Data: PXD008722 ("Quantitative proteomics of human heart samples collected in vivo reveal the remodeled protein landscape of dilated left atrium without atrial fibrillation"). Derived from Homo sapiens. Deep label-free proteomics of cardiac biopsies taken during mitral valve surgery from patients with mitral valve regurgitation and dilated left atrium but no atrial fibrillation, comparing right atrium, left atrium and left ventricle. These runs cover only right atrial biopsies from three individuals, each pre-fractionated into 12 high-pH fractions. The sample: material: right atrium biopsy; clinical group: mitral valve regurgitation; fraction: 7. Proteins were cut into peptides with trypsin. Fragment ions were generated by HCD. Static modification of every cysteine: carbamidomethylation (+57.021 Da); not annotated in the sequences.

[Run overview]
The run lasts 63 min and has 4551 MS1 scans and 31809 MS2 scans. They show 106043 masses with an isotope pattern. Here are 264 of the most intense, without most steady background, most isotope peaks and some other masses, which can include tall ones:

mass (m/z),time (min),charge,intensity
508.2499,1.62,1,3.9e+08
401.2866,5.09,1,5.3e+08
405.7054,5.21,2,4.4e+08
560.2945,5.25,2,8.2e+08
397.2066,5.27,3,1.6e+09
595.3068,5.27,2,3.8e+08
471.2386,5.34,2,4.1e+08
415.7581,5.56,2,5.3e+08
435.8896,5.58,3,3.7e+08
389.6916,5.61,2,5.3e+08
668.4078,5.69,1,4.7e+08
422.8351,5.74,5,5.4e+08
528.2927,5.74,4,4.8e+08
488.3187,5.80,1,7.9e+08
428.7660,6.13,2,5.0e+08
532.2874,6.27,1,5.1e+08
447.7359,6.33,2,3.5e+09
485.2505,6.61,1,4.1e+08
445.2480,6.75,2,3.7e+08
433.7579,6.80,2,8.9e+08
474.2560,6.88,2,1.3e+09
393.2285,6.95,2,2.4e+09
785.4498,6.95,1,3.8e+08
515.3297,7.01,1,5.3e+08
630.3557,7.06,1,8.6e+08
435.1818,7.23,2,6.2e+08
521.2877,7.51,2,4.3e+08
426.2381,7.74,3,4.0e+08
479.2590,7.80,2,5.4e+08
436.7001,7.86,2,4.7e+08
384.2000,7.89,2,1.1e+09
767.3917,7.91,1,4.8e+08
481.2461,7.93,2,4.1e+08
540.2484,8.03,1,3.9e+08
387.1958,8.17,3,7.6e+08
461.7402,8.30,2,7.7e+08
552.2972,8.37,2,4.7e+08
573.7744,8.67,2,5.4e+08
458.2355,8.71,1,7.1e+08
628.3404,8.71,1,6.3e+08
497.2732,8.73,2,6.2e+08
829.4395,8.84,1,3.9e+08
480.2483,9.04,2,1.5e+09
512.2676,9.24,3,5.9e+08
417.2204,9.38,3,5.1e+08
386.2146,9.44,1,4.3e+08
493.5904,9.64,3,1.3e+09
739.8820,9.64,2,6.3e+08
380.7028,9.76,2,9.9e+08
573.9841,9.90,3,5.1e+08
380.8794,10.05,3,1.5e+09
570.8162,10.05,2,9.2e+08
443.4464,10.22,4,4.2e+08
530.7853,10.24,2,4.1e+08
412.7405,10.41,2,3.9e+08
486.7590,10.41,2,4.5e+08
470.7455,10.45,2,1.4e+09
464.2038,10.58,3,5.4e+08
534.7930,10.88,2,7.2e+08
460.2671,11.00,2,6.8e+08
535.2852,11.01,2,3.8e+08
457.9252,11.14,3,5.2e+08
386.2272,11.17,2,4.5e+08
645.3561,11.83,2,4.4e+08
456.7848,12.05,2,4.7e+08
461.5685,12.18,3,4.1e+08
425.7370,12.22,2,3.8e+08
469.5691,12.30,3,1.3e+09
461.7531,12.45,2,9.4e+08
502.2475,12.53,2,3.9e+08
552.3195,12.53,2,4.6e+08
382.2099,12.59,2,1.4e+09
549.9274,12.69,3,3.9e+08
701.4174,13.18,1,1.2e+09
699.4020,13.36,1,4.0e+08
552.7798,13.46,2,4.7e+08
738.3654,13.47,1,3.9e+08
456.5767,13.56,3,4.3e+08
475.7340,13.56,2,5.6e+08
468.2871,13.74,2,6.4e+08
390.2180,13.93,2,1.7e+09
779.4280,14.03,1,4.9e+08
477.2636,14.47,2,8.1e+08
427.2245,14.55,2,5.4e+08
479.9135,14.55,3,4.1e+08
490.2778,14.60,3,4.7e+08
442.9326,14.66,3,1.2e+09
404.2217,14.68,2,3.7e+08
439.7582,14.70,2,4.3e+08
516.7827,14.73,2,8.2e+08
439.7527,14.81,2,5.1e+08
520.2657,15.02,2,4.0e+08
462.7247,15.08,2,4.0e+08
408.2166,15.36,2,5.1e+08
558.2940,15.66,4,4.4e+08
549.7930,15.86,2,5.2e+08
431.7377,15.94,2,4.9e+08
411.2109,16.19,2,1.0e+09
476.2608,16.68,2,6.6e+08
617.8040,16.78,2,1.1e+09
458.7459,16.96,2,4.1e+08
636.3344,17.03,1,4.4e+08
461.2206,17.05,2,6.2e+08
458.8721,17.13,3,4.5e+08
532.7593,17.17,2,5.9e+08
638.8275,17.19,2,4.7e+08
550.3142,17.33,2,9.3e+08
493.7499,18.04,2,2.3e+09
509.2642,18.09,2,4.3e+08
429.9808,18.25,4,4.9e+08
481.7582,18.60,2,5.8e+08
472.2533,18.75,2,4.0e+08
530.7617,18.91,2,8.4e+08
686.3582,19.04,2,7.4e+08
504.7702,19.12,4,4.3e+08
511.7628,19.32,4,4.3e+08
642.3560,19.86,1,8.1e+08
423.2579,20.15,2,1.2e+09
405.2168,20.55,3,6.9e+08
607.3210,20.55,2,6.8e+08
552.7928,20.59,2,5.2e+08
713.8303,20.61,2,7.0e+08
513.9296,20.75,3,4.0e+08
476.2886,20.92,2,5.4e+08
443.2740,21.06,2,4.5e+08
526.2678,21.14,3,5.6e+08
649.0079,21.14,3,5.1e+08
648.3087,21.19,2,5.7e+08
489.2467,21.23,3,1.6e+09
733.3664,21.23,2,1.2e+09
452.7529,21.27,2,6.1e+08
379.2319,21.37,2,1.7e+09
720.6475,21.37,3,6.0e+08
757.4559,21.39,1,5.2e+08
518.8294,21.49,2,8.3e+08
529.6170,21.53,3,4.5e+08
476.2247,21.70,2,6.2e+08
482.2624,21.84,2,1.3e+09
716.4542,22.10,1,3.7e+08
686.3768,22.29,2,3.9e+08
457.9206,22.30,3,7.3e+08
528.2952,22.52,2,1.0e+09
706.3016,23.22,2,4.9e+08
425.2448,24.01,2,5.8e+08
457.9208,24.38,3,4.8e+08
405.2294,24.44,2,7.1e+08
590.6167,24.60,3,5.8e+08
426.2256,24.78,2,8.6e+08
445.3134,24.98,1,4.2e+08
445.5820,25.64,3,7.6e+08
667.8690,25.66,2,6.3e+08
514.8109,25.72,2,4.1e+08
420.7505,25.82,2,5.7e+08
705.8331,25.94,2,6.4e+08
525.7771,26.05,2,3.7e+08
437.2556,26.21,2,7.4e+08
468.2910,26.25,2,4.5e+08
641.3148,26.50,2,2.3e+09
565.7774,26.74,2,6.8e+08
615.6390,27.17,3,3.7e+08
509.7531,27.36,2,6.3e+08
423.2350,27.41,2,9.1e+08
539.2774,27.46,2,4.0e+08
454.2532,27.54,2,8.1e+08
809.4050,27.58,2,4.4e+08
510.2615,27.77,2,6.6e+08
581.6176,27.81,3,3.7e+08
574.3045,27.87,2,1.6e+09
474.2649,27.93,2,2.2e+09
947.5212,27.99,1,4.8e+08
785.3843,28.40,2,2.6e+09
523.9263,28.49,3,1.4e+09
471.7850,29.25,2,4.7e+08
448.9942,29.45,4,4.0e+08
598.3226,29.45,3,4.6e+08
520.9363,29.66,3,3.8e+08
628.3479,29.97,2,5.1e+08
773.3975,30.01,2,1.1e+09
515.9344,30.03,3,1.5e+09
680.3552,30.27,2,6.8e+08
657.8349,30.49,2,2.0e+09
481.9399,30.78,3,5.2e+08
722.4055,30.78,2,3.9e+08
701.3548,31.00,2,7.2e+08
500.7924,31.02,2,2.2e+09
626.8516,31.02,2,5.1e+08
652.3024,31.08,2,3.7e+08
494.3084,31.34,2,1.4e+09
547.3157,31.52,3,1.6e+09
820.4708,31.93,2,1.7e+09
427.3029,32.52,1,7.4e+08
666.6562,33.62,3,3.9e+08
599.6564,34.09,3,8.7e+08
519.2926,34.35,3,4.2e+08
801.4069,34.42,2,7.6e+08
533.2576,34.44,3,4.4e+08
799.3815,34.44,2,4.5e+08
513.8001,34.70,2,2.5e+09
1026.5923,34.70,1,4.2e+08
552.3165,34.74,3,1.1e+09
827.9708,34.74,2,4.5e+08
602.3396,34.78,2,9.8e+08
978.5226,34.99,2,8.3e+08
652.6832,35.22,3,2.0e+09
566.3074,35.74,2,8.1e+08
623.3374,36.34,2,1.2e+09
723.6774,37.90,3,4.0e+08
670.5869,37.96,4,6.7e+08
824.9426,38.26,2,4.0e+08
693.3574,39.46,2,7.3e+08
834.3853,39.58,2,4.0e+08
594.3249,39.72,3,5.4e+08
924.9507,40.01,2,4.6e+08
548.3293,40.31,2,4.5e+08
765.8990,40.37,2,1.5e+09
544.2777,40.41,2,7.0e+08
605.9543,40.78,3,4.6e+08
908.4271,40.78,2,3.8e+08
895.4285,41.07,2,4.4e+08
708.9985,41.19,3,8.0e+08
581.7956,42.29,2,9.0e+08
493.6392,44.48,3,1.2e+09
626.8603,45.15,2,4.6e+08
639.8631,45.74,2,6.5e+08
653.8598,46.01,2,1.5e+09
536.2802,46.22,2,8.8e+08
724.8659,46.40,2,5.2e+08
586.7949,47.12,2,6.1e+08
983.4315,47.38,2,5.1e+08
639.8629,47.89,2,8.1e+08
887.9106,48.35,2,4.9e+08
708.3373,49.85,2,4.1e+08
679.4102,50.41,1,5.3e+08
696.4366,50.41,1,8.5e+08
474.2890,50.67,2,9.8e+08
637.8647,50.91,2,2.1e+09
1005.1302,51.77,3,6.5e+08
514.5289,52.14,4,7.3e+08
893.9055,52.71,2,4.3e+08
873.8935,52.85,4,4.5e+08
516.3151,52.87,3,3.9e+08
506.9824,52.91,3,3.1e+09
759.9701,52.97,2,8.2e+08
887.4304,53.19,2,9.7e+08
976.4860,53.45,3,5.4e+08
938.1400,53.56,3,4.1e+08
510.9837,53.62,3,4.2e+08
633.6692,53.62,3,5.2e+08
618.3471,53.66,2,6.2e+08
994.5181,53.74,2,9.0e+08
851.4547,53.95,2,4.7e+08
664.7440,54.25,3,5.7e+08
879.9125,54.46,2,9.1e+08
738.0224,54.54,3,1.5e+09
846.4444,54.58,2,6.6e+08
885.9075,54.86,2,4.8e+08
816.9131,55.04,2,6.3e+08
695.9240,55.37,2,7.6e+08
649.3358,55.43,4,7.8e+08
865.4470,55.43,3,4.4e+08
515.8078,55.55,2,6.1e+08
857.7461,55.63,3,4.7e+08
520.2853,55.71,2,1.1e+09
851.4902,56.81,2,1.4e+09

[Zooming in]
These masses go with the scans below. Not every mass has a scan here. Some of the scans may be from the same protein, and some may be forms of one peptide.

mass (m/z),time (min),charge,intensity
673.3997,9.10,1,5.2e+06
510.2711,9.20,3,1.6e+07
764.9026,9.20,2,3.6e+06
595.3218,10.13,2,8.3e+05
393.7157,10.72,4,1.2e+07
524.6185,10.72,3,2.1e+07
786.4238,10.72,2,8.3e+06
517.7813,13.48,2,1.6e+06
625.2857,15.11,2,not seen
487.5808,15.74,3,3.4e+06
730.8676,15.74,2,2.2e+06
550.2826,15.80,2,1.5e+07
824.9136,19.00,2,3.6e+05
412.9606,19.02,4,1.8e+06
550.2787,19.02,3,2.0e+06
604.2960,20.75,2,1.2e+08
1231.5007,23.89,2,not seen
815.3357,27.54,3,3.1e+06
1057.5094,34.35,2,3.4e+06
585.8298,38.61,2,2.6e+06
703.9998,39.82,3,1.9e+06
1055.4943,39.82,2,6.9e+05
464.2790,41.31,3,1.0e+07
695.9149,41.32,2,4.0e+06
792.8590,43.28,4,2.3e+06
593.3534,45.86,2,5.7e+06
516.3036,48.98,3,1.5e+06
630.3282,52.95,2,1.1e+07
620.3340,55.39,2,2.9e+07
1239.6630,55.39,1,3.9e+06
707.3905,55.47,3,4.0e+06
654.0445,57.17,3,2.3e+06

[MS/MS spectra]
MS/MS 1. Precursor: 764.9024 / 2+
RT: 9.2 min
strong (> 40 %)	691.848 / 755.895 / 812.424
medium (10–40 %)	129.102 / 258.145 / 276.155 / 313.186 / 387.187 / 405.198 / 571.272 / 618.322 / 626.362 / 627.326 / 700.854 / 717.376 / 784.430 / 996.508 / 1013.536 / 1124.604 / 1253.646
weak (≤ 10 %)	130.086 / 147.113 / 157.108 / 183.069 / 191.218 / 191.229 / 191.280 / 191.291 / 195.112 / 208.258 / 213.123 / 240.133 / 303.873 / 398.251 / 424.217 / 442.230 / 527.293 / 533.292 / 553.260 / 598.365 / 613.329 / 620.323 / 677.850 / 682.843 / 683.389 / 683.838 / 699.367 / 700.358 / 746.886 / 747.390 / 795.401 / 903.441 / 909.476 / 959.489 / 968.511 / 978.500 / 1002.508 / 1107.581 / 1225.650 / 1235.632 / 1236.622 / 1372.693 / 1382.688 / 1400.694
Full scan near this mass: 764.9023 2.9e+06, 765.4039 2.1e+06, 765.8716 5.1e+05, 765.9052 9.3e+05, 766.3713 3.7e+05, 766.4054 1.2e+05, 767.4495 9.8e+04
What it could be:
- RIQEVGEPSKEEK (0.99)
Peak assignments: 129.102: y1-H2O | 130.086: y1-NH3 | 147.113: y1 | 258.145: y2-H2O | 276.155: y2 | 313.186: int PSK | 387.187: y3-H2O | 398.251: b3 | 405.198: y3 | 442.230: int EPSK | 527.293: b4 | 533.292: y4 | 571.272: int PSKEE | 598.365: a5 | 618.322: b11-H2O++ | 620.323: y5 | 626.362: b5 | 627.326: b11++ | 677.850: y12-H2O++ | 682.843: b12-H2O++ | 683.389: b6 | 691.848: b12++ | 699.367: y6-H2O | 717.376: y6 | 755.895: parent-H2O++ | 784.430: a7 | 795.401: b7-NH3 | 812.424: b7 | 903.441: y8 | 909.476: b8 | 968.511: a9 | 978.500: b9-H2O | 996.508: b9 | 1002.508: y9 | 1107.581: b10-NH3 | 1124.604: b10 | 1225.650: a11 | 1235.632: b11-H2O | 1236.622: b11-NH3 | 1253.646: b11 | 1372.693: y12 | 1382.688: b12

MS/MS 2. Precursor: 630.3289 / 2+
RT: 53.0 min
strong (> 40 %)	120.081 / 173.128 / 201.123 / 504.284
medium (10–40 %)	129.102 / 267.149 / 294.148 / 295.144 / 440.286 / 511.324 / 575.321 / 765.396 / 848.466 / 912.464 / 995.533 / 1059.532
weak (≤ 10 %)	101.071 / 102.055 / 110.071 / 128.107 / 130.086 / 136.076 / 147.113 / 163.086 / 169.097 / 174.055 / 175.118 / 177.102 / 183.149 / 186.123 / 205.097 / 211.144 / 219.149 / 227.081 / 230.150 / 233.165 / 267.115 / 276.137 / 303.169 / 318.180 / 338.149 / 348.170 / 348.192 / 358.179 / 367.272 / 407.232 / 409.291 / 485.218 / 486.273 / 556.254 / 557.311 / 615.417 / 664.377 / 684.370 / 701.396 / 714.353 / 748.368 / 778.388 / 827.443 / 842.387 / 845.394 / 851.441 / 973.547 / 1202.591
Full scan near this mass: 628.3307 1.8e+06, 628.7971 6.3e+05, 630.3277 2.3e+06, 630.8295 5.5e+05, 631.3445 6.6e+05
What it could be:
- TVFFW[Trp->Kynurenin]APIM[Oxidation]K (0.90)
Peak assignments: 120.081: Imm-F | 129.102: y1-H2O | 130.086: y1-NH3 | 147.113: y1 | 169.097: int AP | 173.128: a2 | 183.149: int PI-CO | 201.123: b2 | 211.144: int PI | 230.150: y2-CH4SO | 267.149: int FF-CO | 276.137: y2-H2O | 294.148: y2 | 295.144: int FF | 338.149: int FW[Trp->Kynurenin] | 348.192: b3 | 358.179: int PIM[Oxidation] | 407.232: y3 | 440.286: y4-CH4SO | 485.218: int FFW[Trp->Kynurenin] | 486.273: y4-H2O | 504.284: y4 | 511.324: y5-CH4SO | 556.254: int FFW[Trp->Kynurenin]A | 575.321: y5 | 701.396: y6-CH4SO | 748.368: y6-NH3 | 765.396: y6 | 848.466: y7-CH4SO | 912.464: y7 | 995.533: y8-CH4SO | 1059.532: y8

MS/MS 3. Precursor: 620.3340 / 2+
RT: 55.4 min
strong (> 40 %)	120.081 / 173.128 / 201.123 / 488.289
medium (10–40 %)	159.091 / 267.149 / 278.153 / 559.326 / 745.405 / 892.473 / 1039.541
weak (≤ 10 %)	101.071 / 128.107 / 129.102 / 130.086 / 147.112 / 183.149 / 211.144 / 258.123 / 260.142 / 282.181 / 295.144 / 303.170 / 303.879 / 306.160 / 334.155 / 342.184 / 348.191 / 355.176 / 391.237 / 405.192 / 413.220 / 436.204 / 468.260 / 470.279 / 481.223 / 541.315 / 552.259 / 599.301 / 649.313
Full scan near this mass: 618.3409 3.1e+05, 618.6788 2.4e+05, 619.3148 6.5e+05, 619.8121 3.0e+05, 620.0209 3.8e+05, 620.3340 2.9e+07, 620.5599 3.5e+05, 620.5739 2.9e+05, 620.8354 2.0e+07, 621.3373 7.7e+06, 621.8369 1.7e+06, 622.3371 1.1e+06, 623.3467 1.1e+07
Against scan 2, the neutral mass is about 19.99 Da lighter. The peaks in common include scan 2's b2, b3 and y1. Shifted by that mass: scan 2's y6 to 745.405, y7 to 892.473, y8 to 1039.541.
What it could be:
- TVFFWAPIMK (0.99)
Peak assignments: 120.081: Imm-F | 129.102: y1-H2O | 130.086: y1-NH3 | 147.112: y1 | 159.091: Imm-W | 173.128: a2 | 183.149: int PI-CO | 201.123: b2 | 211.144: int PI | 258.123: int WA | 260.142: y2-H2O | 267.149: int FF-CO | 278.153: y2 | 282.181: int API | 295.144: int FF | 306.160: int FW-CO | 334.155: int FW | 342.184: int PIM | 348.191: b3 | 355.176: int WAP | 391.237: y3 | 405.192: int FWA | 413.220: int APIM | 468.260: int WAPI | 470.279: y4-H2O | 481.223: int FFW | 488.289: y4 | 552.259: int FFWA | 559.326: y5 | 745.405: y6 | 892.473: y7 | 1039.541: y8

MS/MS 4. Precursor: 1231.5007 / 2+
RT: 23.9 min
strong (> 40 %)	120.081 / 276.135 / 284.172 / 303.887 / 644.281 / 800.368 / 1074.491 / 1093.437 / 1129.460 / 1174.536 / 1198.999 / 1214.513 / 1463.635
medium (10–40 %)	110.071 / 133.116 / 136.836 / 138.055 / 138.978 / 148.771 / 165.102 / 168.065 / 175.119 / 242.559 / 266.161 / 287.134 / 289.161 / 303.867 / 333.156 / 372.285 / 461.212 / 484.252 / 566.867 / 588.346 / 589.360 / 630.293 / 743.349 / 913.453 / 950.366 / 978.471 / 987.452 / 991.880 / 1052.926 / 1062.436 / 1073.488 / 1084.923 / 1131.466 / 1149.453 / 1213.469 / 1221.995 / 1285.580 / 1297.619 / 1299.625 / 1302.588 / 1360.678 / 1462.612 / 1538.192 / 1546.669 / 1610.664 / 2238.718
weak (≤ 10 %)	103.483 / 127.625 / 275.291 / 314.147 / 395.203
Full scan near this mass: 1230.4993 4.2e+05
What it could be:
- FQGQTCEM[Oxidation]CQTCLGVCAEHK picked at isotope +2 (0.99)
Peak assignments: 110.071: Imm-H | 120.081: Imm-F | 266.161: y2-H2O | 276.135: b2 | 284.172: y2 | 287.134: int GQT | 314.147: int QGQ | 333.156: b3 | 395.203: y3-H2O | 461.212: b4 | 484.252: y4 | 644.281: y5 | 743.349: y6 | 800.368: y7 | 913.453: y8 | 991.880: y16-NH3++ | 1073.488: y9 | 1074.491: y9 isotope | 1174.536: y10 | 1221.995: parent-NH3++ | 1285.580: y11-NH3 | 1302.588: y11 | 1462.612: y12

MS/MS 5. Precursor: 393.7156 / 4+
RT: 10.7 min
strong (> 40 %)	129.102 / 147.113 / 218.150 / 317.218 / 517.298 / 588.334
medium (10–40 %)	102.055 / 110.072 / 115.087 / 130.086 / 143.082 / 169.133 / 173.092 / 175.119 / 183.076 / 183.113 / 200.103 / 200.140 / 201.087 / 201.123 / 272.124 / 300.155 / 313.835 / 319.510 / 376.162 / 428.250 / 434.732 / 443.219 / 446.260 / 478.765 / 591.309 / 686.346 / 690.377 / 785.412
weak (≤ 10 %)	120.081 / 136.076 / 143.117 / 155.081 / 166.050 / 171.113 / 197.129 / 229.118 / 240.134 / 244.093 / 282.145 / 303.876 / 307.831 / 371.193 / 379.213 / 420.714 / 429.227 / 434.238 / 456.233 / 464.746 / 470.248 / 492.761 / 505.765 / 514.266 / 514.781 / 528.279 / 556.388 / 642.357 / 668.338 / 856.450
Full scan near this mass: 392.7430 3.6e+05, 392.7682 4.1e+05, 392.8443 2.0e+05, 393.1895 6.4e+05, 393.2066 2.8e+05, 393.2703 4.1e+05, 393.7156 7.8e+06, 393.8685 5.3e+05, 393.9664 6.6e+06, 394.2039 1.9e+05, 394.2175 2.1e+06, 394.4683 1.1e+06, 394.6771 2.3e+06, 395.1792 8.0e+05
What it could be:
- AQKADKNEVAAEVAK (0.99)
Peak assignments: 102.055: Imm-E | 115.087: int AA-CO | 129.102: y1-H2O | 130.086: y1-NH3 | 143.082: int AA | 143.117: int VA-CO | 147.113: y1 | 171.113: int VA | 173.092: int AE-CO | 183.076: b2-NH3 | 200.103: b2 | 200.140: y2-H2O | 201.087: int AE | 201.123: y2-NH3 | 218.150: y2 | 229.118: int EV | 244.093: int NE | 272.124: int AAE | 282.145: int EVA-H2O | 300.155: int EVA | 317.218: y3 | 371.193: int EVAA | 428.250: y4-H2O | 446.260: y4 | 492.761: b9++ | 514.266: b5 | 517.298: y5 | 528.279: b10++ | 588.334: y6 | 642.357: b6

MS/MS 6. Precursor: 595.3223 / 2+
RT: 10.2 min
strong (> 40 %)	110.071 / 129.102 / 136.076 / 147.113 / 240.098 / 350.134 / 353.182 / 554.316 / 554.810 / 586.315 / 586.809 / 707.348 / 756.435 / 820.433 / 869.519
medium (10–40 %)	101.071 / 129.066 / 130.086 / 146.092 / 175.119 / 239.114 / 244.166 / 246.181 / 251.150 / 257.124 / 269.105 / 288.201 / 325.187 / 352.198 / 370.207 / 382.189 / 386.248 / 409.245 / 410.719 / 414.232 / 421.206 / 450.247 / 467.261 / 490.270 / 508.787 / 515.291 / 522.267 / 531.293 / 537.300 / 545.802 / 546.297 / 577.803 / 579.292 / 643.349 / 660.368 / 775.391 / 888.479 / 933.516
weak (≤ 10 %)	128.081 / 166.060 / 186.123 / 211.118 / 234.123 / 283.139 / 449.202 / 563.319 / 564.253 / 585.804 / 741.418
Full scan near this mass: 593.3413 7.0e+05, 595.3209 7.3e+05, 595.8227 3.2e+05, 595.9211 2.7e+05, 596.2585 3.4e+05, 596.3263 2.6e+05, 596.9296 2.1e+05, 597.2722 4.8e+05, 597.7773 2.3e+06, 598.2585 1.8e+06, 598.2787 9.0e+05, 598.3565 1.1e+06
What it could be:
- QQILQEM[Oxidation]RK (0.99)
Peak assignments: 101.071: a1 | 129.102: y1-H2O | 130.086: y1-NH3 | 147.113: y1 | 239.114: b2-H2O | 240.098: b2-NH3 | 257.124: b2 | 352.198: b3-H2O | 353.182: b3-NH3 | 370.207: b3 | 386.248: y3-CH4SO | 410.719: y6++ | 450.247: y3 | 467.261: y7++ | 515.291: y4-CH4SO | 522.267: b8++ | 531.293: y8++ | 563.319: parent-CH4SO++ | 579.292: y4 | 586.315: parent-H2O++ | 586.809: parent-NH3++ | 643.349: y5-CH4SO | 707.348: y5 | 756.435: y6-CH4SO | 820.433: y6 | 869.519: y7-CH4SO | 933.516: y7

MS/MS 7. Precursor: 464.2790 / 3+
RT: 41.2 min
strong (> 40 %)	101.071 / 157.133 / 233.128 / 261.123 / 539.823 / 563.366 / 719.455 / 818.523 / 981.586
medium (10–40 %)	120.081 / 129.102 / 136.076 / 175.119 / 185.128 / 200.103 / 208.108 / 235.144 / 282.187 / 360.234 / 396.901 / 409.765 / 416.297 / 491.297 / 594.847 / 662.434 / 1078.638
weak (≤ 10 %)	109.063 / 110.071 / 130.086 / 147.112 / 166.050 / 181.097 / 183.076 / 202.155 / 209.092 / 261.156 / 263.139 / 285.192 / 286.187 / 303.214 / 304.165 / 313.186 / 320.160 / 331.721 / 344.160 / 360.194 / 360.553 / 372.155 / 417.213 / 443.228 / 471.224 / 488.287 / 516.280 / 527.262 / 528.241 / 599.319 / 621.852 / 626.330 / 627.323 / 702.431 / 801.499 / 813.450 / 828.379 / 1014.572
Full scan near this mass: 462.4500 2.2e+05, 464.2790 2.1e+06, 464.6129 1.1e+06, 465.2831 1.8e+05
What it could be:
- LAQPYVGVFLKR (0.99)
Peak assignments: 101.071: Imm-Q | 120.081: Imm-F | 136.076: Imm-Y | 157.133: a2 | 175.119: y1 | 185.128: b2 | 200.103: int AQ | 233.128: int PY-CO | 235.144: int YV-CO | 261.123: int PY | 263.139: int YV | 282.187: y4++ | 285.192: a3 | 286.187: y2-NH3 | 303.214: y2 | 304.165: int GVF | 313.186: b3 | 320.160: int YVG | 331.721: y5++ | 360.194: int PYV | 360.234: y6++ | 409.765: y7++ | 416.297: y3 | 417.213: int PYVG | 491.297: y8++ | 516.280: int PYVGV | 539.823: y9++ | 563.366: y4 | 662.434: y5 | 702.431: y6-NH3 | 719.455: y6 | 801.499: y7-NH3 | 818.523: y7 | 981.586: y8 | 1078.638: y9

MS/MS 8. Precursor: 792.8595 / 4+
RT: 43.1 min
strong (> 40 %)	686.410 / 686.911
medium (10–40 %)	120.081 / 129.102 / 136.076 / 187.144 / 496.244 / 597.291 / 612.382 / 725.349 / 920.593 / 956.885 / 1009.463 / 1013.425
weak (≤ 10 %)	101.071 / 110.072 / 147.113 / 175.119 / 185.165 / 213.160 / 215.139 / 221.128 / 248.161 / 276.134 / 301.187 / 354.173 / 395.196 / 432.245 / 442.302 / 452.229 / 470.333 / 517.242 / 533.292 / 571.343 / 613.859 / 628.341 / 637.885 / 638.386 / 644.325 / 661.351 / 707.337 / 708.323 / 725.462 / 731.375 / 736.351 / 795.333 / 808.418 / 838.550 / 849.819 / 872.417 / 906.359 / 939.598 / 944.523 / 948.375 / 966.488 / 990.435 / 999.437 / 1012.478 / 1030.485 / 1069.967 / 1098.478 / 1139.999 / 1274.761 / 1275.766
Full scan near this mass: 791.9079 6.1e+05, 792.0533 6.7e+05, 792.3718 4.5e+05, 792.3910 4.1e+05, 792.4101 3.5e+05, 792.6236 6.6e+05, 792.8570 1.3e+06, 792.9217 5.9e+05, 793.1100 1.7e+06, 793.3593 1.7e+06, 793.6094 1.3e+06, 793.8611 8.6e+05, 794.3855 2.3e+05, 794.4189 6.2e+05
What it could be:
- TIKVECYDYDNDGSHDLIGTFQTTM[Oxidation]TK (0.99)
Peak assignments: 101.071: Imm-Q | 110.072: Imm-H | 120.081: Imm-F | 129.102: y1-H2O | 136.076: Imm-Y | 147.113: y1 | 187.144: a2 | 215.139: b2 | 248.161: y2 | 276.134: int FQ | 354.173: y6-H2O++ | 395.196: y3 | 432.245: y4-CH4SO | 442.302: b4 | 496.244: y4 | 517.242: int KVEC | 533.292: y5-CH4SO | 571.343: b5 | 597.291: y5 | 661.351: y6-CH4SO | 707.337: y6-H2O | 708.323: y6-NH3 | 725.349: y6 | 731.375: b6 | 808.418: y7-CH4SO | 872.417: y7 | 948.375: b16-NH3++ | 956.885: b16++ | 966.488: y9-CH4SO | 990.435: y18-NH3++ | 1009.463: b8 | 1012.478: y9-H2O | 1013.425: b17++ | 1030.485: y9 | 1069.967: b18++ | 1098.478: b19++ | 1139.999: b20-H2O++

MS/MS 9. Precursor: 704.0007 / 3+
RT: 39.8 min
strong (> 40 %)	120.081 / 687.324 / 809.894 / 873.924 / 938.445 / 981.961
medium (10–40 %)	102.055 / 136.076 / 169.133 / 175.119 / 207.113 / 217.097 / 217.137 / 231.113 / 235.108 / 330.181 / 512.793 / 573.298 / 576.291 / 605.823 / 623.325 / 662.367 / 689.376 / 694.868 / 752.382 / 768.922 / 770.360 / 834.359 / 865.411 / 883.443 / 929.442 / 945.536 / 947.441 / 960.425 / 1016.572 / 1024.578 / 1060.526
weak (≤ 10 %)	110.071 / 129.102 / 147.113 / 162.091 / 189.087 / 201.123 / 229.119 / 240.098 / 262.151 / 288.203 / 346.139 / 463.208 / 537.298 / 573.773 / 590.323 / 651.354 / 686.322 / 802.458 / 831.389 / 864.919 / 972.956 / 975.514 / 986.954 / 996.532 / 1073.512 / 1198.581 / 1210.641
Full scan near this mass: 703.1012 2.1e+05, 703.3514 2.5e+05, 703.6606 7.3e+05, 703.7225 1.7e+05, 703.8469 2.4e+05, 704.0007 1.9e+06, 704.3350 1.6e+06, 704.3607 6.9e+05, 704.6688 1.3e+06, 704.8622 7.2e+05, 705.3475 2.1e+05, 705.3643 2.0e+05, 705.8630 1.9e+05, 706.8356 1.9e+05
What it could be:
- FSEQDDSVERDIILQCR (0.99)
Peak assignments: 102.055: Imm-E | 120.081: Imm-F | 175.119: y1 | 201.123: int VE-CO | 207.113: a2 | 217.097: b2-H2O | 229.119: int VE | 235.108: b2 | 346.139: b3-H2O | 463.208: y3 | 537.298: y8++ | 576.291: y4 | 651.354: y10++ | 689.376: y5 | 694.868: y11++ | 752.382: y12++ | 802.458: y6 | 809.894: y13++ | 864.919: y14-H2O++ | 865.411: y14-NH3++ | 873.924: y14++ | 929.442: y15-H2O++ | 938.445: y15++ | 972.956: y16-H2O++ | 981.961: y16++

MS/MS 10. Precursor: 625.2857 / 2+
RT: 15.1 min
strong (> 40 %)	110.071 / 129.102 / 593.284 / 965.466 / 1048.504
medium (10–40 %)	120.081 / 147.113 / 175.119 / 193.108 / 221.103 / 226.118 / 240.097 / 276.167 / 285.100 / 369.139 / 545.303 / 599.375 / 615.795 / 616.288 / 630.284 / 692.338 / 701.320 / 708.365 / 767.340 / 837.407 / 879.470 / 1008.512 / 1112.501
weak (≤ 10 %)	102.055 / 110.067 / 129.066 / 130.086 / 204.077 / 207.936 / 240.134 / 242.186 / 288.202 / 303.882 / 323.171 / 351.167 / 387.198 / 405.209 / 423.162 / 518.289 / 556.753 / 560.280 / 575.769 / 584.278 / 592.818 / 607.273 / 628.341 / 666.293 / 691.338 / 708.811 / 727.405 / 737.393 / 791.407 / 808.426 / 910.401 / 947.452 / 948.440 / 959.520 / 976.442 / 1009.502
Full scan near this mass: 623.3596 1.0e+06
What it could be:
- HM[Oxidation]QEW[Trp->Kynurenin]LETR (0.90)
Peak assignments: 102.055: Imm-E | 110.071: Imm-H | 175.119: y1 | 221.103: b2-CH4SO | 276.167: y2 | 285.100: b2 | 387.198: y3-H2O | 405.209: y3 | 518.289: y4 | 556.753: y8++ | 593.284: parent-CH4SO++ | 691.338: y5-NH3 | 708.365: y5 | 837.407: y6 | 910.401: b7-CH4SO | 947.452: y7-H2O | 948.440: y7-NH3 | 965.466: y7 | 1048.504: y8-CH4SO | 1112.501: y8

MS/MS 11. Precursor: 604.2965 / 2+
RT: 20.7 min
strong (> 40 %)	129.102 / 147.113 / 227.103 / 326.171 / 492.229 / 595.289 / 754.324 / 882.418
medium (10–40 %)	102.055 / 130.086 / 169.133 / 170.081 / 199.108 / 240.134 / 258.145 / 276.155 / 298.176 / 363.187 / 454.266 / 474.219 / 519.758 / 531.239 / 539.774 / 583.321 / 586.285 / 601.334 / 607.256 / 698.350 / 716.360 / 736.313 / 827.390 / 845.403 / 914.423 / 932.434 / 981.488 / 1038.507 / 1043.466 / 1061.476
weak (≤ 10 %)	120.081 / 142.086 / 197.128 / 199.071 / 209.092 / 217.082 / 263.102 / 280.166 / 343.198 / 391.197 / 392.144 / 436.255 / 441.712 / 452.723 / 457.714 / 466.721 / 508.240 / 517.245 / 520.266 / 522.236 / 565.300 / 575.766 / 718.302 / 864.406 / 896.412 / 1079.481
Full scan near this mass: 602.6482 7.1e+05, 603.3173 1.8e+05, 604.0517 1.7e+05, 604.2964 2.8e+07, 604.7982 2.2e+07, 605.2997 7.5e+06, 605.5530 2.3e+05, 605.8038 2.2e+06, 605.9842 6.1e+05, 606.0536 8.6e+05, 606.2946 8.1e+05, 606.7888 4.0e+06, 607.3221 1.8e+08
What it could be:
- KQ[Deamidated]QKSDSEEK (0.65)
- KQQ[Deamidated]KSDSEEK (0.25)
These differ only in where the modification sits.
Peak assignments (first sequence): 102.055: Imm-E | 129.102: y1-H2O | 130.086: y1-NH3 | 147.113: y1 | 199.071: int SE-H2O | 217.082: int SE | 240.134: b2-H2O | 258.145: b2 | 276.155: y2 | 457.714: b8-H2O++ | 466.721: b8++ | 474.219: y4-H2O | 492.229: y4 | 522.236: b9-H2O++ | 531.239: b9++ | 583.321: b5-H2O | 595.289: parent-H2O++ | 601.334: b5 | 607.256: y5 | 698.350: b6-H2O | 716.360: b6 | 914.423: b8-H2O | 932.434: b8 | 1043.466: b9-H2O | 1061.476: b9 | 1079.481: y9

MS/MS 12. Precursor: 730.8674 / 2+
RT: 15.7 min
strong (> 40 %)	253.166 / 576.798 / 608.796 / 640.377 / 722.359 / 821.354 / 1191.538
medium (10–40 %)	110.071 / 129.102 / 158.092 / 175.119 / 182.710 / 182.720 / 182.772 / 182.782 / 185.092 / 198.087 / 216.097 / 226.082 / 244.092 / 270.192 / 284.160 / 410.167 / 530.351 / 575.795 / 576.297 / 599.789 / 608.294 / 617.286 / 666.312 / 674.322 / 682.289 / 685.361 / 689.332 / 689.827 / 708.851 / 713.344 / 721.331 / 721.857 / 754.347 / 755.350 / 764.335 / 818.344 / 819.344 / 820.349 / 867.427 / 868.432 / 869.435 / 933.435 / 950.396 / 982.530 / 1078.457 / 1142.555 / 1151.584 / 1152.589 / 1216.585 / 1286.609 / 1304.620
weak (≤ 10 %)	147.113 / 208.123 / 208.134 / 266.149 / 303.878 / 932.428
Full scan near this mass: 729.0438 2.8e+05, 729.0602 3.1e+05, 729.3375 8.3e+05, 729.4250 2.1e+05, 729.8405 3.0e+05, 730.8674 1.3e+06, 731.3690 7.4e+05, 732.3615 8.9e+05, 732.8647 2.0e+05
What it could be:
- IRLQEGPTSCSGR (0.99)
Peak assignments: 158.092: y1-NH3 | 175.119: y1 | 253.166: b2-NH3 | 270.192: b2 | 640.377: b5 | 674.322: y12++ | 721.857: parent-H2O++ | 722.359: parent-NH3++ | 764.335: y7 | 821.354: y8 | 950.396: y9 | 982.530: b9 | 1078.457: y10 | 1142.555: b10 | 1191.538: y11 | 1286.609: b12

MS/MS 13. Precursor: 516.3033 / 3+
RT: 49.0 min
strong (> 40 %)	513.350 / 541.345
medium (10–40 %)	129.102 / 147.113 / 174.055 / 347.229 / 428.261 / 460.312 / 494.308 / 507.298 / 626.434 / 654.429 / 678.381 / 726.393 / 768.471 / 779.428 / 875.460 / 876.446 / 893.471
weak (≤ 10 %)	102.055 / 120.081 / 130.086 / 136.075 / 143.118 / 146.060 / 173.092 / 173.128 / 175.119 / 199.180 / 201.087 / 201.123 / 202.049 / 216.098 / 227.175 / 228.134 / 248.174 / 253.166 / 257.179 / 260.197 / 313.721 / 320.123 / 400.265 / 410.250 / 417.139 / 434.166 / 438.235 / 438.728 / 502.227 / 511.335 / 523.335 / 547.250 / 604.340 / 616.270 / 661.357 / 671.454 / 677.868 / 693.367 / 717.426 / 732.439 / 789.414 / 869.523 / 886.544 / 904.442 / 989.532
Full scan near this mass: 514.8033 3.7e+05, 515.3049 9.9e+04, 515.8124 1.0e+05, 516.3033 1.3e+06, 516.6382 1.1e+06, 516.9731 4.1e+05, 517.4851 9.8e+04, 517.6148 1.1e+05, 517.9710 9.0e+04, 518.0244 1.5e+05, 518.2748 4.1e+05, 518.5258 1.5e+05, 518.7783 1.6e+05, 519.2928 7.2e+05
What it could be:
- LRASILNTW[Dioxidation]ISLK (0.90)
Peak assignments: 129.102: y1-H2O | 130.086: y1-NH3 | 147.113: y1 | 173.128: int SI-CO | 199.180: int IL-CO | 201.123: int SI | 216.098: int NT | 227.175: int IL | 228.134: int LN | 253.166: b2-NH3 | 260.197: y2 | 320.123: int TW[Dioxidation] | 347.229: y3 | 400.265: a4 | 410.250: b4-H2O | 428.261: b4 | 434.166: int NTW[Dioxidation] | 438.235: y7-H2O++ | 438.728: y7-NH3++ | 460.312: y4 | 513.350: a5 | 523.335: b5-H2O | 541.345: b5 | 547.250: int LNTW[Dioxidation] | 626.434: a6 | 654.429: b6 | 661.357: y5-NH3 | 678.381: y5 | 768.471: b7 | 779.428: y6 | 869.523: b8 | 875.460: y7-H2O | 876.446: y7-NH3 | 893.471: y7 | 989.532: y8-NH3

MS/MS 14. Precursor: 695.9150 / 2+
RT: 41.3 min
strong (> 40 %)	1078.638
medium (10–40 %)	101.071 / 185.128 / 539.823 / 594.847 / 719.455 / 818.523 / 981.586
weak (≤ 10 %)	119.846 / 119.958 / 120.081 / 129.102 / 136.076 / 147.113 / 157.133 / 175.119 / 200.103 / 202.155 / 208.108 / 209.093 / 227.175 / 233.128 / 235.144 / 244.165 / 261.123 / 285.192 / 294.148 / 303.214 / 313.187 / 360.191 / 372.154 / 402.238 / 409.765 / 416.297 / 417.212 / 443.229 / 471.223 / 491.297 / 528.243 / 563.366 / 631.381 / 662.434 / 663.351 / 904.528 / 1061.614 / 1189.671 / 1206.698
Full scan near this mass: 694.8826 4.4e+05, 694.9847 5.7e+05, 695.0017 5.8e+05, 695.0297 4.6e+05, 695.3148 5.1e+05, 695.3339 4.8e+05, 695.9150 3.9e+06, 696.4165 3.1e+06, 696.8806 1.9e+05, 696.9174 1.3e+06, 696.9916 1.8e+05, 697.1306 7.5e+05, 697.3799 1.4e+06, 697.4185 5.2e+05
Same neutral mass as scan 7, at another charge and at about the same time. The peaks in common include scan 7's y5, y6, y7, y7++, y8, y8++, y9 and y9++.
What it could be:
- LAQPYVGVFLKR (0.99)
Peak assignments: 101.071: Imm-Q | 120.081: Imm-F | 136.076: Imm-Y | 157.133: a2 | 175.119: y1 | 185.128: b2 | 200.103: int AQ | 233.128: int PY-CO | 261.123: int PY | 285.192: a3 | 303.214: y2 | 313.187: b3 | 360.191: int PYV | 409.765: y7++ | 416.297: y3 | 417.212: int PYVG | 491.297: y8++ | 539.823: y9++ | 563.366: y4 | 662.434: y5 | 663.351: int PYVGVF | 719.455: y6 | 818.523: y7 | 981.586: y8 | 1061.614: y9-NH3 | 1078.638: y9 | 1189.671: y10-NH3 | 1206.698: y10

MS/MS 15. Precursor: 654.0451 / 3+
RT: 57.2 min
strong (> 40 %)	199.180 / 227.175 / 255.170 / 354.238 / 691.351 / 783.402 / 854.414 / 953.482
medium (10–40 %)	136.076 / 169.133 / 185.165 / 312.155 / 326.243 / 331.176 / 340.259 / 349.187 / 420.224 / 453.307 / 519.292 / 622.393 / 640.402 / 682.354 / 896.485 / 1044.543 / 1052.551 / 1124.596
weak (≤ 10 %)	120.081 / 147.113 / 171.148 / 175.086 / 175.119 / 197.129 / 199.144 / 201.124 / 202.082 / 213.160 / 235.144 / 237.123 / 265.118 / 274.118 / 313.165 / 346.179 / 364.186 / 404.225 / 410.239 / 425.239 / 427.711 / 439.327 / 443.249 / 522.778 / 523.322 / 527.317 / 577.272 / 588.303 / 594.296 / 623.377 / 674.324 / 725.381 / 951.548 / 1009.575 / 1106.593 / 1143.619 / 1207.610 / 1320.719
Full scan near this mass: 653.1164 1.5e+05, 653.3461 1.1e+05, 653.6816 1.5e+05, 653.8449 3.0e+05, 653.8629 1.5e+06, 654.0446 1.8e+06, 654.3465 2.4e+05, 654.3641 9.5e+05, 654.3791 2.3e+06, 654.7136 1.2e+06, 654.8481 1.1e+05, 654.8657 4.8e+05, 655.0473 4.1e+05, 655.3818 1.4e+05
What it could be:
- LIIVSNPVDILTYVAW[Oxidation]K (0.45)
- LLIVSNPVDILTYVAW[Oxidation]K (0.45)
The I/L forms fit the peaks equally well.
Peak assignments (first sequence): 136.076: Imm-Y | 147.113: y1 | 199.180: a2 | 227.175: b2 | 312.155: int PVD | 326.243: int IIV | 331.176: y2-H2O | 340.259: b3 | 349.187: y2 | 364.186: int TYV | 420.224: y3 | 425.239: int PVDI | 439.327: b4 | 443.249: int DILT | 519.292: y4 | 622.393: b6-H2O | 623.377: b6-NH3 | 640.402: b6 | 682.354: y5 | 783.402: y6 | 896.485: y7 | 951.548: b9 | 1009.575: y8 | 1106.593: y9-H2O | 1124.596: y9 | 1320.719: y11

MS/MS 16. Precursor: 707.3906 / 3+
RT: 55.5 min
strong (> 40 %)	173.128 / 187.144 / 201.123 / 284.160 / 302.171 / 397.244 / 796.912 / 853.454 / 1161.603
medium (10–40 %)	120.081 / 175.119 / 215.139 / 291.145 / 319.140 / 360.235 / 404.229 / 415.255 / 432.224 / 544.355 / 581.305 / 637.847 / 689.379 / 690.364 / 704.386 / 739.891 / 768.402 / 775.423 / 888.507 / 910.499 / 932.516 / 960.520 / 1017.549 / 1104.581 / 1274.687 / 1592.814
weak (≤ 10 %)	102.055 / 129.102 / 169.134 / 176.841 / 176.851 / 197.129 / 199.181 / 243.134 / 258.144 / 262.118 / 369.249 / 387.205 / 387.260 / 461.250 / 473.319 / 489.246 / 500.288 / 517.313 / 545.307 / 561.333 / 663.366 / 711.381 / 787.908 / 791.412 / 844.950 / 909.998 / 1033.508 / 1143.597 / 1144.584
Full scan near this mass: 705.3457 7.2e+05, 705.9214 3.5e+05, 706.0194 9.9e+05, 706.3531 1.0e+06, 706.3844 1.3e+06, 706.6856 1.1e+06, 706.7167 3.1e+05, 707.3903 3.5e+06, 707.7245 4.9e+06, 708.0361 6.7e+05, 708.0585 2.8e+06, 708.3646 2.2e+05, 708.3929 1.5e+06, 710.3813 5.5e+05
What it could be:
- SITIIGGGFLGSELACALGRK (0.99)
Peak assignments: 102.055: Imm-E | 120.081: Imm-F | 129.102: y1-H2O | 173.128: a2 | 187.144: int IT-CO | 197.129: int IT-H2O | 201.123: b2 | 215.139: int IT | 243.134: int EL | 258.144: int LGS | 262.118: int GGF | 284.160: b3-H2O | 302.171: b3 | 319.140: int GGGF | 360.235: y3 | 387.260: a4 | 397.244: b4-H2O | 415.255: b4 | 473.319: y4 | 544.355: y5 | 581.305: y11++ | 637.847: y12++ | 704.386: y6 | 711.381: y13++ | 739.891: y14++ | 768.402: y15++ | 775.423: y7 | 787.908: y16-H2O++ | 796.912: y16++ | 844.950: y17-NH3++ | 853.454: y17++ | 888.507: y8 | 909.998: y18++ | 910.499: y18++ isotope | 960.520: y19++ | 1017.549: y9 | 1104.581: y10 | 1143.597: y11-H2O | 1144.584: y11-NH3 | 1161.603: y11 | 1274.687: y12 | 1592.814: y16

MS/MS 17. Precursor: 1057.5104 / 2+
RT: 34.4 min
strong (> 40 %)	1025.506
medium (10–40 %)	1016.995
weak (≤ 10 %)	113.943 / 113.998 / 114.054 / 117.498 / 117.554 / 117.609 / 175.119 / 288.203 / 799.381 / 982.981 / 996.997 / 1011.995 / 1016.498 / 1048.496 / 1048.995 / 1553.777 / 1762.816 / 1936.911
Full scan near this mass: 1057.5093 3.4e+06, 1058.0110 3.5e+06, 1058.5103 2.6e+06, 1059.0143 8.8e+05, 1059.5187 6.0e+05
What it could be:
- RM[Oxidation]QEVYNFNAINNSEIR (0.60)
Peak assignments: 175.119: y1 | 288.203: y2 | 1025.506: parent-CH4SO++ | 1048.496: parent-H2O++ | 1048.995: parent-NH3++ | 1553.777: y13 | 1762.816: b15-CH4SO

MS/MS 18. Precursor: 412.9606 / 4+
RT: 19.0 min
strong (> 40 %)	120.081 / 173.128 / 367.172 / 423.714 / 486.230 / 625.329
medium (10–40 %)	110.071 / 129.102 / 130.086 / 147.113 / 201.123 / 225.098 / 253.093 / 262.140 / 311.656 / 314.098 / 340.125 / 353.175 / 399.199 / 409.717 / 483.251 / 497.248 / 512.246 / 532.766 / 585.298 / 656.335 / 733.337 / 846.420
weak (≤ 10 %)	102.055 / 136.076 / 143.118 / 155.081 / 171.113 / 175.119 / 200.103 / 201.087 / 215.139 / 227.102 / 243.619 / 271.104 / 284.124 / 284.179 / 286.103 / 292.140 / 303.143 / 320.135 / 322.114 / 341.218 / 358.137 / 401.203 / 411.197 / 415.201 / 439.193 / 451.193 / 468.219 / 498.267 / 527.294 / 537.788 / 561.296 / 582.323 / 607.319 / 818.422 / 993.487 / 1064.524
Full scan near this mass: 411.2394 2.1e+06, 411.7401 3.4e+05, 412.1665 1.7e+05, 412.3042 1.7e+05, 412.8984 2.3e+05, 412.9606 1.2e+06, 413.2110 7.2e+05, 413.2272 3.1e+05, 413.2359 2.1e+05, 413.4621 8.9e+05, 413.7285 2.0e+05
What it could be:
- [Gln->pyro-Glu]-QAHREQLFAVSHDK (0.99)
Peak assignments: 102.055: Imm-E | 110.071: Imm-H | 120.081: Imm-F | 129.102: y1-H2O | 130.086: y1-NH3 | 143.118: int AV-CO | 147.113: y1 | 155.081: a2 | 171.113: int AV | 200.103: y3++ | 225.098: int SH | 243.619: y4++ | 253.093: int HD | 262.140: y2 | 292.140: a3 | 303.143: b5++ | 320.135: b3 | 322.114: int SHD-H2O | 340.125: int SHD | 367.172: b6++ | 399.199: y3 | 415.201: b7-NH3++ | 423.714: b7++ | 439.193: int VSHD | 468.219: y4-H2O | 486.230: y4 | 497.248: b8++ | 527.294: int REQL | 532.766: b9++ | 585.298: y5 | 656.335: y6 | 733.337: b6 | 818.422: a7 | 846.420: b7 | 993.487: b8 | 1064.524: b9

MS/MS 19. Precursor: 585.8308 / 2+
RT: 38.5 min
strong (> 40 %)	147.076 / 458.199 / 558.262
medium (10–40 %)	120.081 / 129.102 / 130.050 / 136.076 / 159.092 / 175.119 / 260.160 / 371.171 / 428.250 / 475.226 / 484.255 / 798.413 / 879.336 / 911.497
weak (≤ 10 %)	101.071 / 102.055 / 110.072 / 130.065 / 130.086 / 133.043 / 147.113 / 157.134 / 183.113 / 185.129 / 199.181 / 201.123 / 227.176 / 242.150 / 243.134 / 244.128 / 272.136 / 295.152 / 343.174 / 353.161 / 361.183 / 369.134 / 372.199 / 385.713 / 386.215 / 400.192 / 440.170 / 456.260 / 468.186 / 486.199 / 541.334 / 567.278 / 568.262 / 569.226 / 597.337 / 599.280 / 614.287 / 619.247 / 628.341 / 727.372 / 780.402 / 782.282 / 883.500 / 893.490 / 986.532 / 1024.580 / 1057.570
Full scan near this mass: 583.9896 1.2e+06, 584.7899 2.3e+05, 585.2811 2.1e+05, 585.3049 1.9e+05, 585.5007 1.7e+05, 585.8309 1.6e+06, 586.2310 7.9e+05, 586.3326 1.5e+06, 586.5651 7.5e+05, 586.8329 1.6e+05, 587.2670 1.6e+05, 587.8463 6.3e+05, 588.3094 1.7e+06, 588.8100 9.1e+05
What it could be:
- IAKDPSWIIQ (0.99)
Peak assignments: 101.071: Imm-Q | 130.050: y1-NH3 | 147.076: y1 | 157.134: a2 | 159.092: Imm-W | 185.129: b2 | 242.150: y2-H2O | 243.134: y2-NH3 | 260.160: y2 | 353.161: int PSW-H2O | 371.171: int PSW | 428.250: b4 | 484.255: int PSWI | 486.199: int DPSW | 597.337: int PSWII | 628.341: y5-H2O | 780.402: b7-H2O | 798.413: b7 | 883.500: a8 | 893.490: b8-H2O | 911.497: b8 | 986.532: y8 | 1024.580: b9 | 1057.570: y9

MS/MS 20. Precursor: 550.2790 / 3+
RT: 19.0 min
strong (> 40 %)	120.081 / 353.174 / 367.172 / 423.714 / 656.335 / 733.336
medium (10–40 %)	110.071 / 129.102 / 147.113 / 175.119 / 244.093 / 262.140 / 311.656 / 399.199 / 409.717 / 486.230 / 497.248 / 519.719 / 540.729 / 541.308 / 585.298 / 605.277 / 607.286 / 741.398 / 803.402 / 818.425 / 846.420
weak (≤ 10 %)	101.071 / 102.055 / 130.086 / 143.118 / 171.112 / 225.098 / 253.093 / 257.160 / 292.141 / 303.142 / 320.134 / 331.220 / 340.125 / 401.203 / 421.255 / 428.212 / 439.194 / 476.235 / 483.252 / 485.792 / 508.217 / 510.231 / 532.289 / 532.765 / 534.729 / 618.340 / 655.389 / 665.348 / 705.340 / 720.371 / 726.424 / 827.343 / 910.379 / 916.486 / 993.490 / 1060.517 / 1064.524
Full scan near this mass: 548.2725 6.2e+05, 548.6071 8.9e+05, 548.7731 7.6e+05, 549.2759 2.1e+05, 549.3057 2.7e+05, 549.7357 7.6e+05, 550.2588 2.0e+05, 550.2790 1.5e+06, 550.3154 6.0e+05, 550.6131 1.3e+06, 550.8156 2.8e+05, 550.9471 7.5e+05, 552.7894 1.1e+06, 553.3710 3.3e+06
Same neutral mass as scan 18, at another charge and at about the same time. Shared peaks include scan 18's b9, b9++, y1, y2, y3, y4, y5 and y6.
What it could be:
- [Gln->pyro-Glu]-QAHREQLFAVSHDK (0.99)
Peak assignments: 101.071: Imm-Q | 102.055: Imm-E | 110.071: Imm-H | 120.081: Imm-F | 129.102: y1-H2O | 130.086: y1-NH3 | 143.118: int AV-CO | 147.113: y1 | 171.112: int AV | 225.098: int SH | 253.093: int HD | 262.140: y2 | 292.141: a3 | 303.142: b5++ | 320.134: b3 | 340.125: int SHD | 367.172: b6++ | 399.199: y3 | 423.714: b7++ | 439.194: int VSHD | 476.235: b4 | 486.230: y4 | 497.248: b8++ | 532.765: b9++ | 585.298: y5 | 605.277: b5 | 656.335: y6 | 665.348: y11++ | 705.340: a6 | 733.336: b6 | 803.402: y7 | 818.425: a7 | 846.420: b7 | 916.486: y8 | 993.490: b8 | 1064.524: b9
Likely co-fragmented peptide: FNAHGDANTIVCNSK/3 at m/z 549.92, with 508.217: y4 | 607.286: y5 | 720.371: y6 | 827.343: b8

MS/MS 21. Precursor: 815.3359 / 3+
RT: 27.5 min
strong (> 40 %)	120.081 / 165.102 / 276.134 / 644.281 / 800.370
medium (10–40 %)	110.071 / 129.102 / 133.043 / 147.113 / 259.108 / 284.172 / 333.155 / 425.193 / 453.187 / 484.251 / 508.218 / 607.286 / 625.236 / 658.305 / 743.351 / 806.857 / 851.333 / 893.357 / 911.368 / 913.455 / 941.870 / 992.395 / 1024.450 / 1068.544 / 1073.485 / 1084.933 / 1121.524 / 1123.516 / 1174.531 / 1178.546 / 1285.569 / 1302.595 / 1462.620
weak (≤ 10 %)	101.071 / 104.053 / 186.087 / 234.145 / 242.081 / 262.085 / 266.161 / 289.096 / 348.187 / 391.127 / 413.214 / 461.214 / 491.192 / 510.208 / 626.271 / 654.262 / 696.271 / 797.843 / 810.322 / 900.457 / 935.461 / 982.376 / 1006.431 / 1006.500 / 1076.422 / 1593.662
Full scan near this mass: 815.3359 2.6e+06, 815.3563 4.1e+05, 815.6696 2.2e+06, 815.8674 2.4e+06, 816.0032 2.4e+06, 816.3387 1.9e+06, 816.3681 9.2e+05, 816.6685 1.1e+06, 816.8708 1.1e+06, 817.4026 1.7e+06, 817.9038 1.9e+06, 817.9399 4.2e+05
What it could be:
- FQGQTCEMCQTCLGVCAEHK (0.99)
Peak assignments: 101.071: Imm-Q | 104.053: Imm-M | 110.071: Imm-H | 120.081: Imm-F | 129.102: y1-H2O | 133.043: Imm-C(cam) | 147.113: y1 | 186.087: int QG | 259.108: b2-NH3 | 262.085: int TC | 266.161: y2-H2O | 276.134: b2 | 284.172: y2 | 289.096: int CQ | 333.155: b3 | 391.127: int TCE | 413.214: y3 | 461.214: b4 | 484.251: y4 | 626.271: y5-H2O | 644.281: y5 | 743.351: y6 | 800.370: y7 | 851.333: b7 | 913.455: y8 | 941.870: y15++ | 982.376: b8 | 992.395: y16++ | 1073.485: y9 | 1076.422: y18-NH3++ | 1084.933: y18++ | 1174.531: y10 | 1285.569: y11-NH3 | 1302.595: y11 | 1462.620: y12 | 1593.662: y13

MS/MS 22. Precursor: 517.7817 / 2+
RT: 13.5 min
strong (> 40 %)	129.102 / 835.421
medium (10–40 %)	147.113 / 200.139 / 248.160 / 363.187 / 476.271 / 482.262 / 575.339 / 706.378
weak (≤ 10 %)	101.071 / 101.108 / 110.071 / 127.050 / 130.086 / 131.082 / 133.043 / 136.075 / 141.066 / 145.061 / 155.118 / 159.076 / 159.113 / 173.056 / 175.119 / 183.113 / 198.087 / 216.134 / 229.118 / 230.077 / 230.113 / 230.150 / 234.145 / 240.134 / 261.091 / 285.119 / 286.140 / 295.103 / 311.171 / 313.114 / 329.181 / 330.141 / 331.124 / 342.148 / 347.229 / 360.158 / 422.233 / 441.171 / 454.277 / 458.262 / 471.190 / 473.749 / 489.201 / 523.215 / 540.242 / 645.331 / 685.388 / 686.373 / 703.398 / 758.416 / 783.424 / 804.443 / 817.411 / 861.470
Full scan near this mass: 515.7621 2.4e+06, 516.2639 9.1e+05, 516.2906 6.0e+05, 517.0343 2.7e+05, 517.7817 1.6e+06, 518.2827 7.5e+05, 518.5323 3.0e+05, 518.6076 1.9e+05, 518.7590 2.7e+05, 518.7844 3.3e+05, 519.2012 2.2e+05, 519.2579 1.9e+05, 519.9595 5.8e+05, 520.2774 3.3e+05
What it could be:
- AKEMVELSK (0.99)
Peak assignments: 101.108: Imm-K | 129.102: y1-H2O | 130.086: y1-NH3 | 147.113: y1 | 183.113: b2-NH3 | 200.139: b2 | 216.134: y2-H2O | 229.118: int VE | 234.145: y2 | 261.091: int EM | 311.171: b3-H2O | 329.181: b3 | 342.148: int EMV-H2O | 347.229: y3 | 360.158: int EMV | 458.262: y4-H2O | 473.749: y8-NH3++ | 476.271: y4 | 482.262: y8++ | 489.201: int EMVE | 575.339: y5 | 706.378: y6 | 817.411: y7-H2O | 835.421: y7

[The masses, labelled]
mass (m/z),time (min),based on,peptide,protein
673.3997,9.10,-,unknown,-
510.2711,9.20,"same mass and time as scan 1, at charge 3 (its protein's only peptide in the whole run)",RIQEVGEPSKEEK,SEC62 (rests on one peptide)
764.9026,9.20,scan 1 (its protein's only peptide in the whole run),RIQEVGEPSKEEK,SEC62 (rests on one peptide)
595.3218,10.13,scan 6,QQILQEM[Oxidation]RK,LMO7
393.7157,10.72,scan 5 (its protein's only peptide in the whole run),AQKADKNEVAAEVAK,MARS1 (rests on one peptide)
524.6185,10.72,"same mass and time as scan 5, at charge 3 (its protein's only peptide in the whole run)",AQKADKNEVAAEVAK,MARS1 (rests on one peptide)
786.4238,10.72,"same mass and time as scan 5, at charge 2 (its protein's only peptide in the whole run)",AQKADKNEVAAEVAK,MARS1 (rests on one peptide)
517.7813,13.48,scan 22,AKEMVELSK,VPS36
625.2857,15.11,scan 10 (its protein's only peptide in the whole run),HM[Oxidation]QEW[Trp->Kynurenin]LETR,ACYP1 (rests on one peptide)
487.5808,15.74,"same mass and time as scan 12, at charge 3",IRLQEGPTSCSGR,CD163
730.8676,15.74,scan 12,IRLQEGPTSCSGR,CD163
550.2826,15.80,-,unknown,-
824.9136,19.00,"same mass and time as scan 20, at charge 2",[Gln->pyro-Glu]-QAHREQLFAVSHDK,PITRM1
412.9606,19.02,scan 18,[Gln->pyro-Glu]-QAHREQLFAVSHDK,PITRM1
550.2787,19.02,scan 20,[Gln->pyro-Glu]-QAHREQLFAVSHDK,PITRM1
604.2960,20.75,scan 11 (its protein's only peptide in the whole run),KQ[Deamidated]QKSDSEEK (site uncertain),SEC62 (rests on one peptide)
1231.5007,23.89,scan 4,FQGQTCEM[Oxidation]CQTCLGVCAEHK picked at isotope +2,ITGB1
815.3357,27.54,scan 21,FQGQTCEMCQTCLGVCAEHK,ITGB1
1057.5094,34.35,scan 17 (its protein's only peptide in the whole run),RM[Oxidation]QEVYNFNAINNSEIR (uncertain),"LTA4H, if the peptide is right (rests on one peptide)"
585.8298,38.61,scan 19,IAKDPSWIIQ,PITRM1
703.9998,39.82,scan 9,FSEQDDSVERDIILQCR,LMO7
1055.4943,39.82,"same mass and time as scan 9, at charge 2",FSEQDDSVERDIILQCR,LMO7
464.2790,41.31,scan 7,LAQPYVGVFLKR,LONP1
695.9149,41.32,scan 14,LAQPYVGVFLKR,LONP1
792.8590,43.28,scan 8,TIKVECYDYDNDGSHDLIGTFQTTM[Oxidation]TK,CPNE3
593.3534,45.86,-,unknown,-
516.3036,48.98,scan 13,LRASILNTW[Dioxidation]ISLK,PAICS
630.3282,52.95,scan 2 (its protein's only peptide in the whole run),TVFFW[Trp->Kynurenin]APIM[Oxidation]K,MPC2 (rests on one peptide)
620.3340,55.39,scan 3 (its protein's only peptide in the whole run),TVFFWAPIMK,MPC2 (rests on one peptide)
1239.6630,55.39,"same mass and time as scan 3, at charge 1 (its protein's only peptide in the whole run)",TVFFWAPIMK,MPC2 (rests on one peptide)
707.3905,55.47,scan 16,SITIIGGGFLGSELACALGRK,AIFM1
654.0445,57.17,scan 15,LIIVSNPVDILTYVAW[Oxidation]K (I or L uncertain),LDHA (or a close relative)

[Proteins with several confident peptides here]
- Scans 1 and 11: 2 peptides of Translocation protein SEC62 (SEC62, Q99442). These scans cover residues 10-22 and 303-312 of its 399 residues.
- Scans 6 and 9: 2 peptides of LIM domain only protein 7 (LMO7, Q8WWI1). These scans cover residues 539-555 and 1468-1476 of its 1683 residues.
- Scans 18, 19 and 20: 2 peptides of Presequence protease, mitochondrial (PITRM1, Q5JRX3). These scans cover residues 987-1000 and 1028-1037 of its 1037 residues.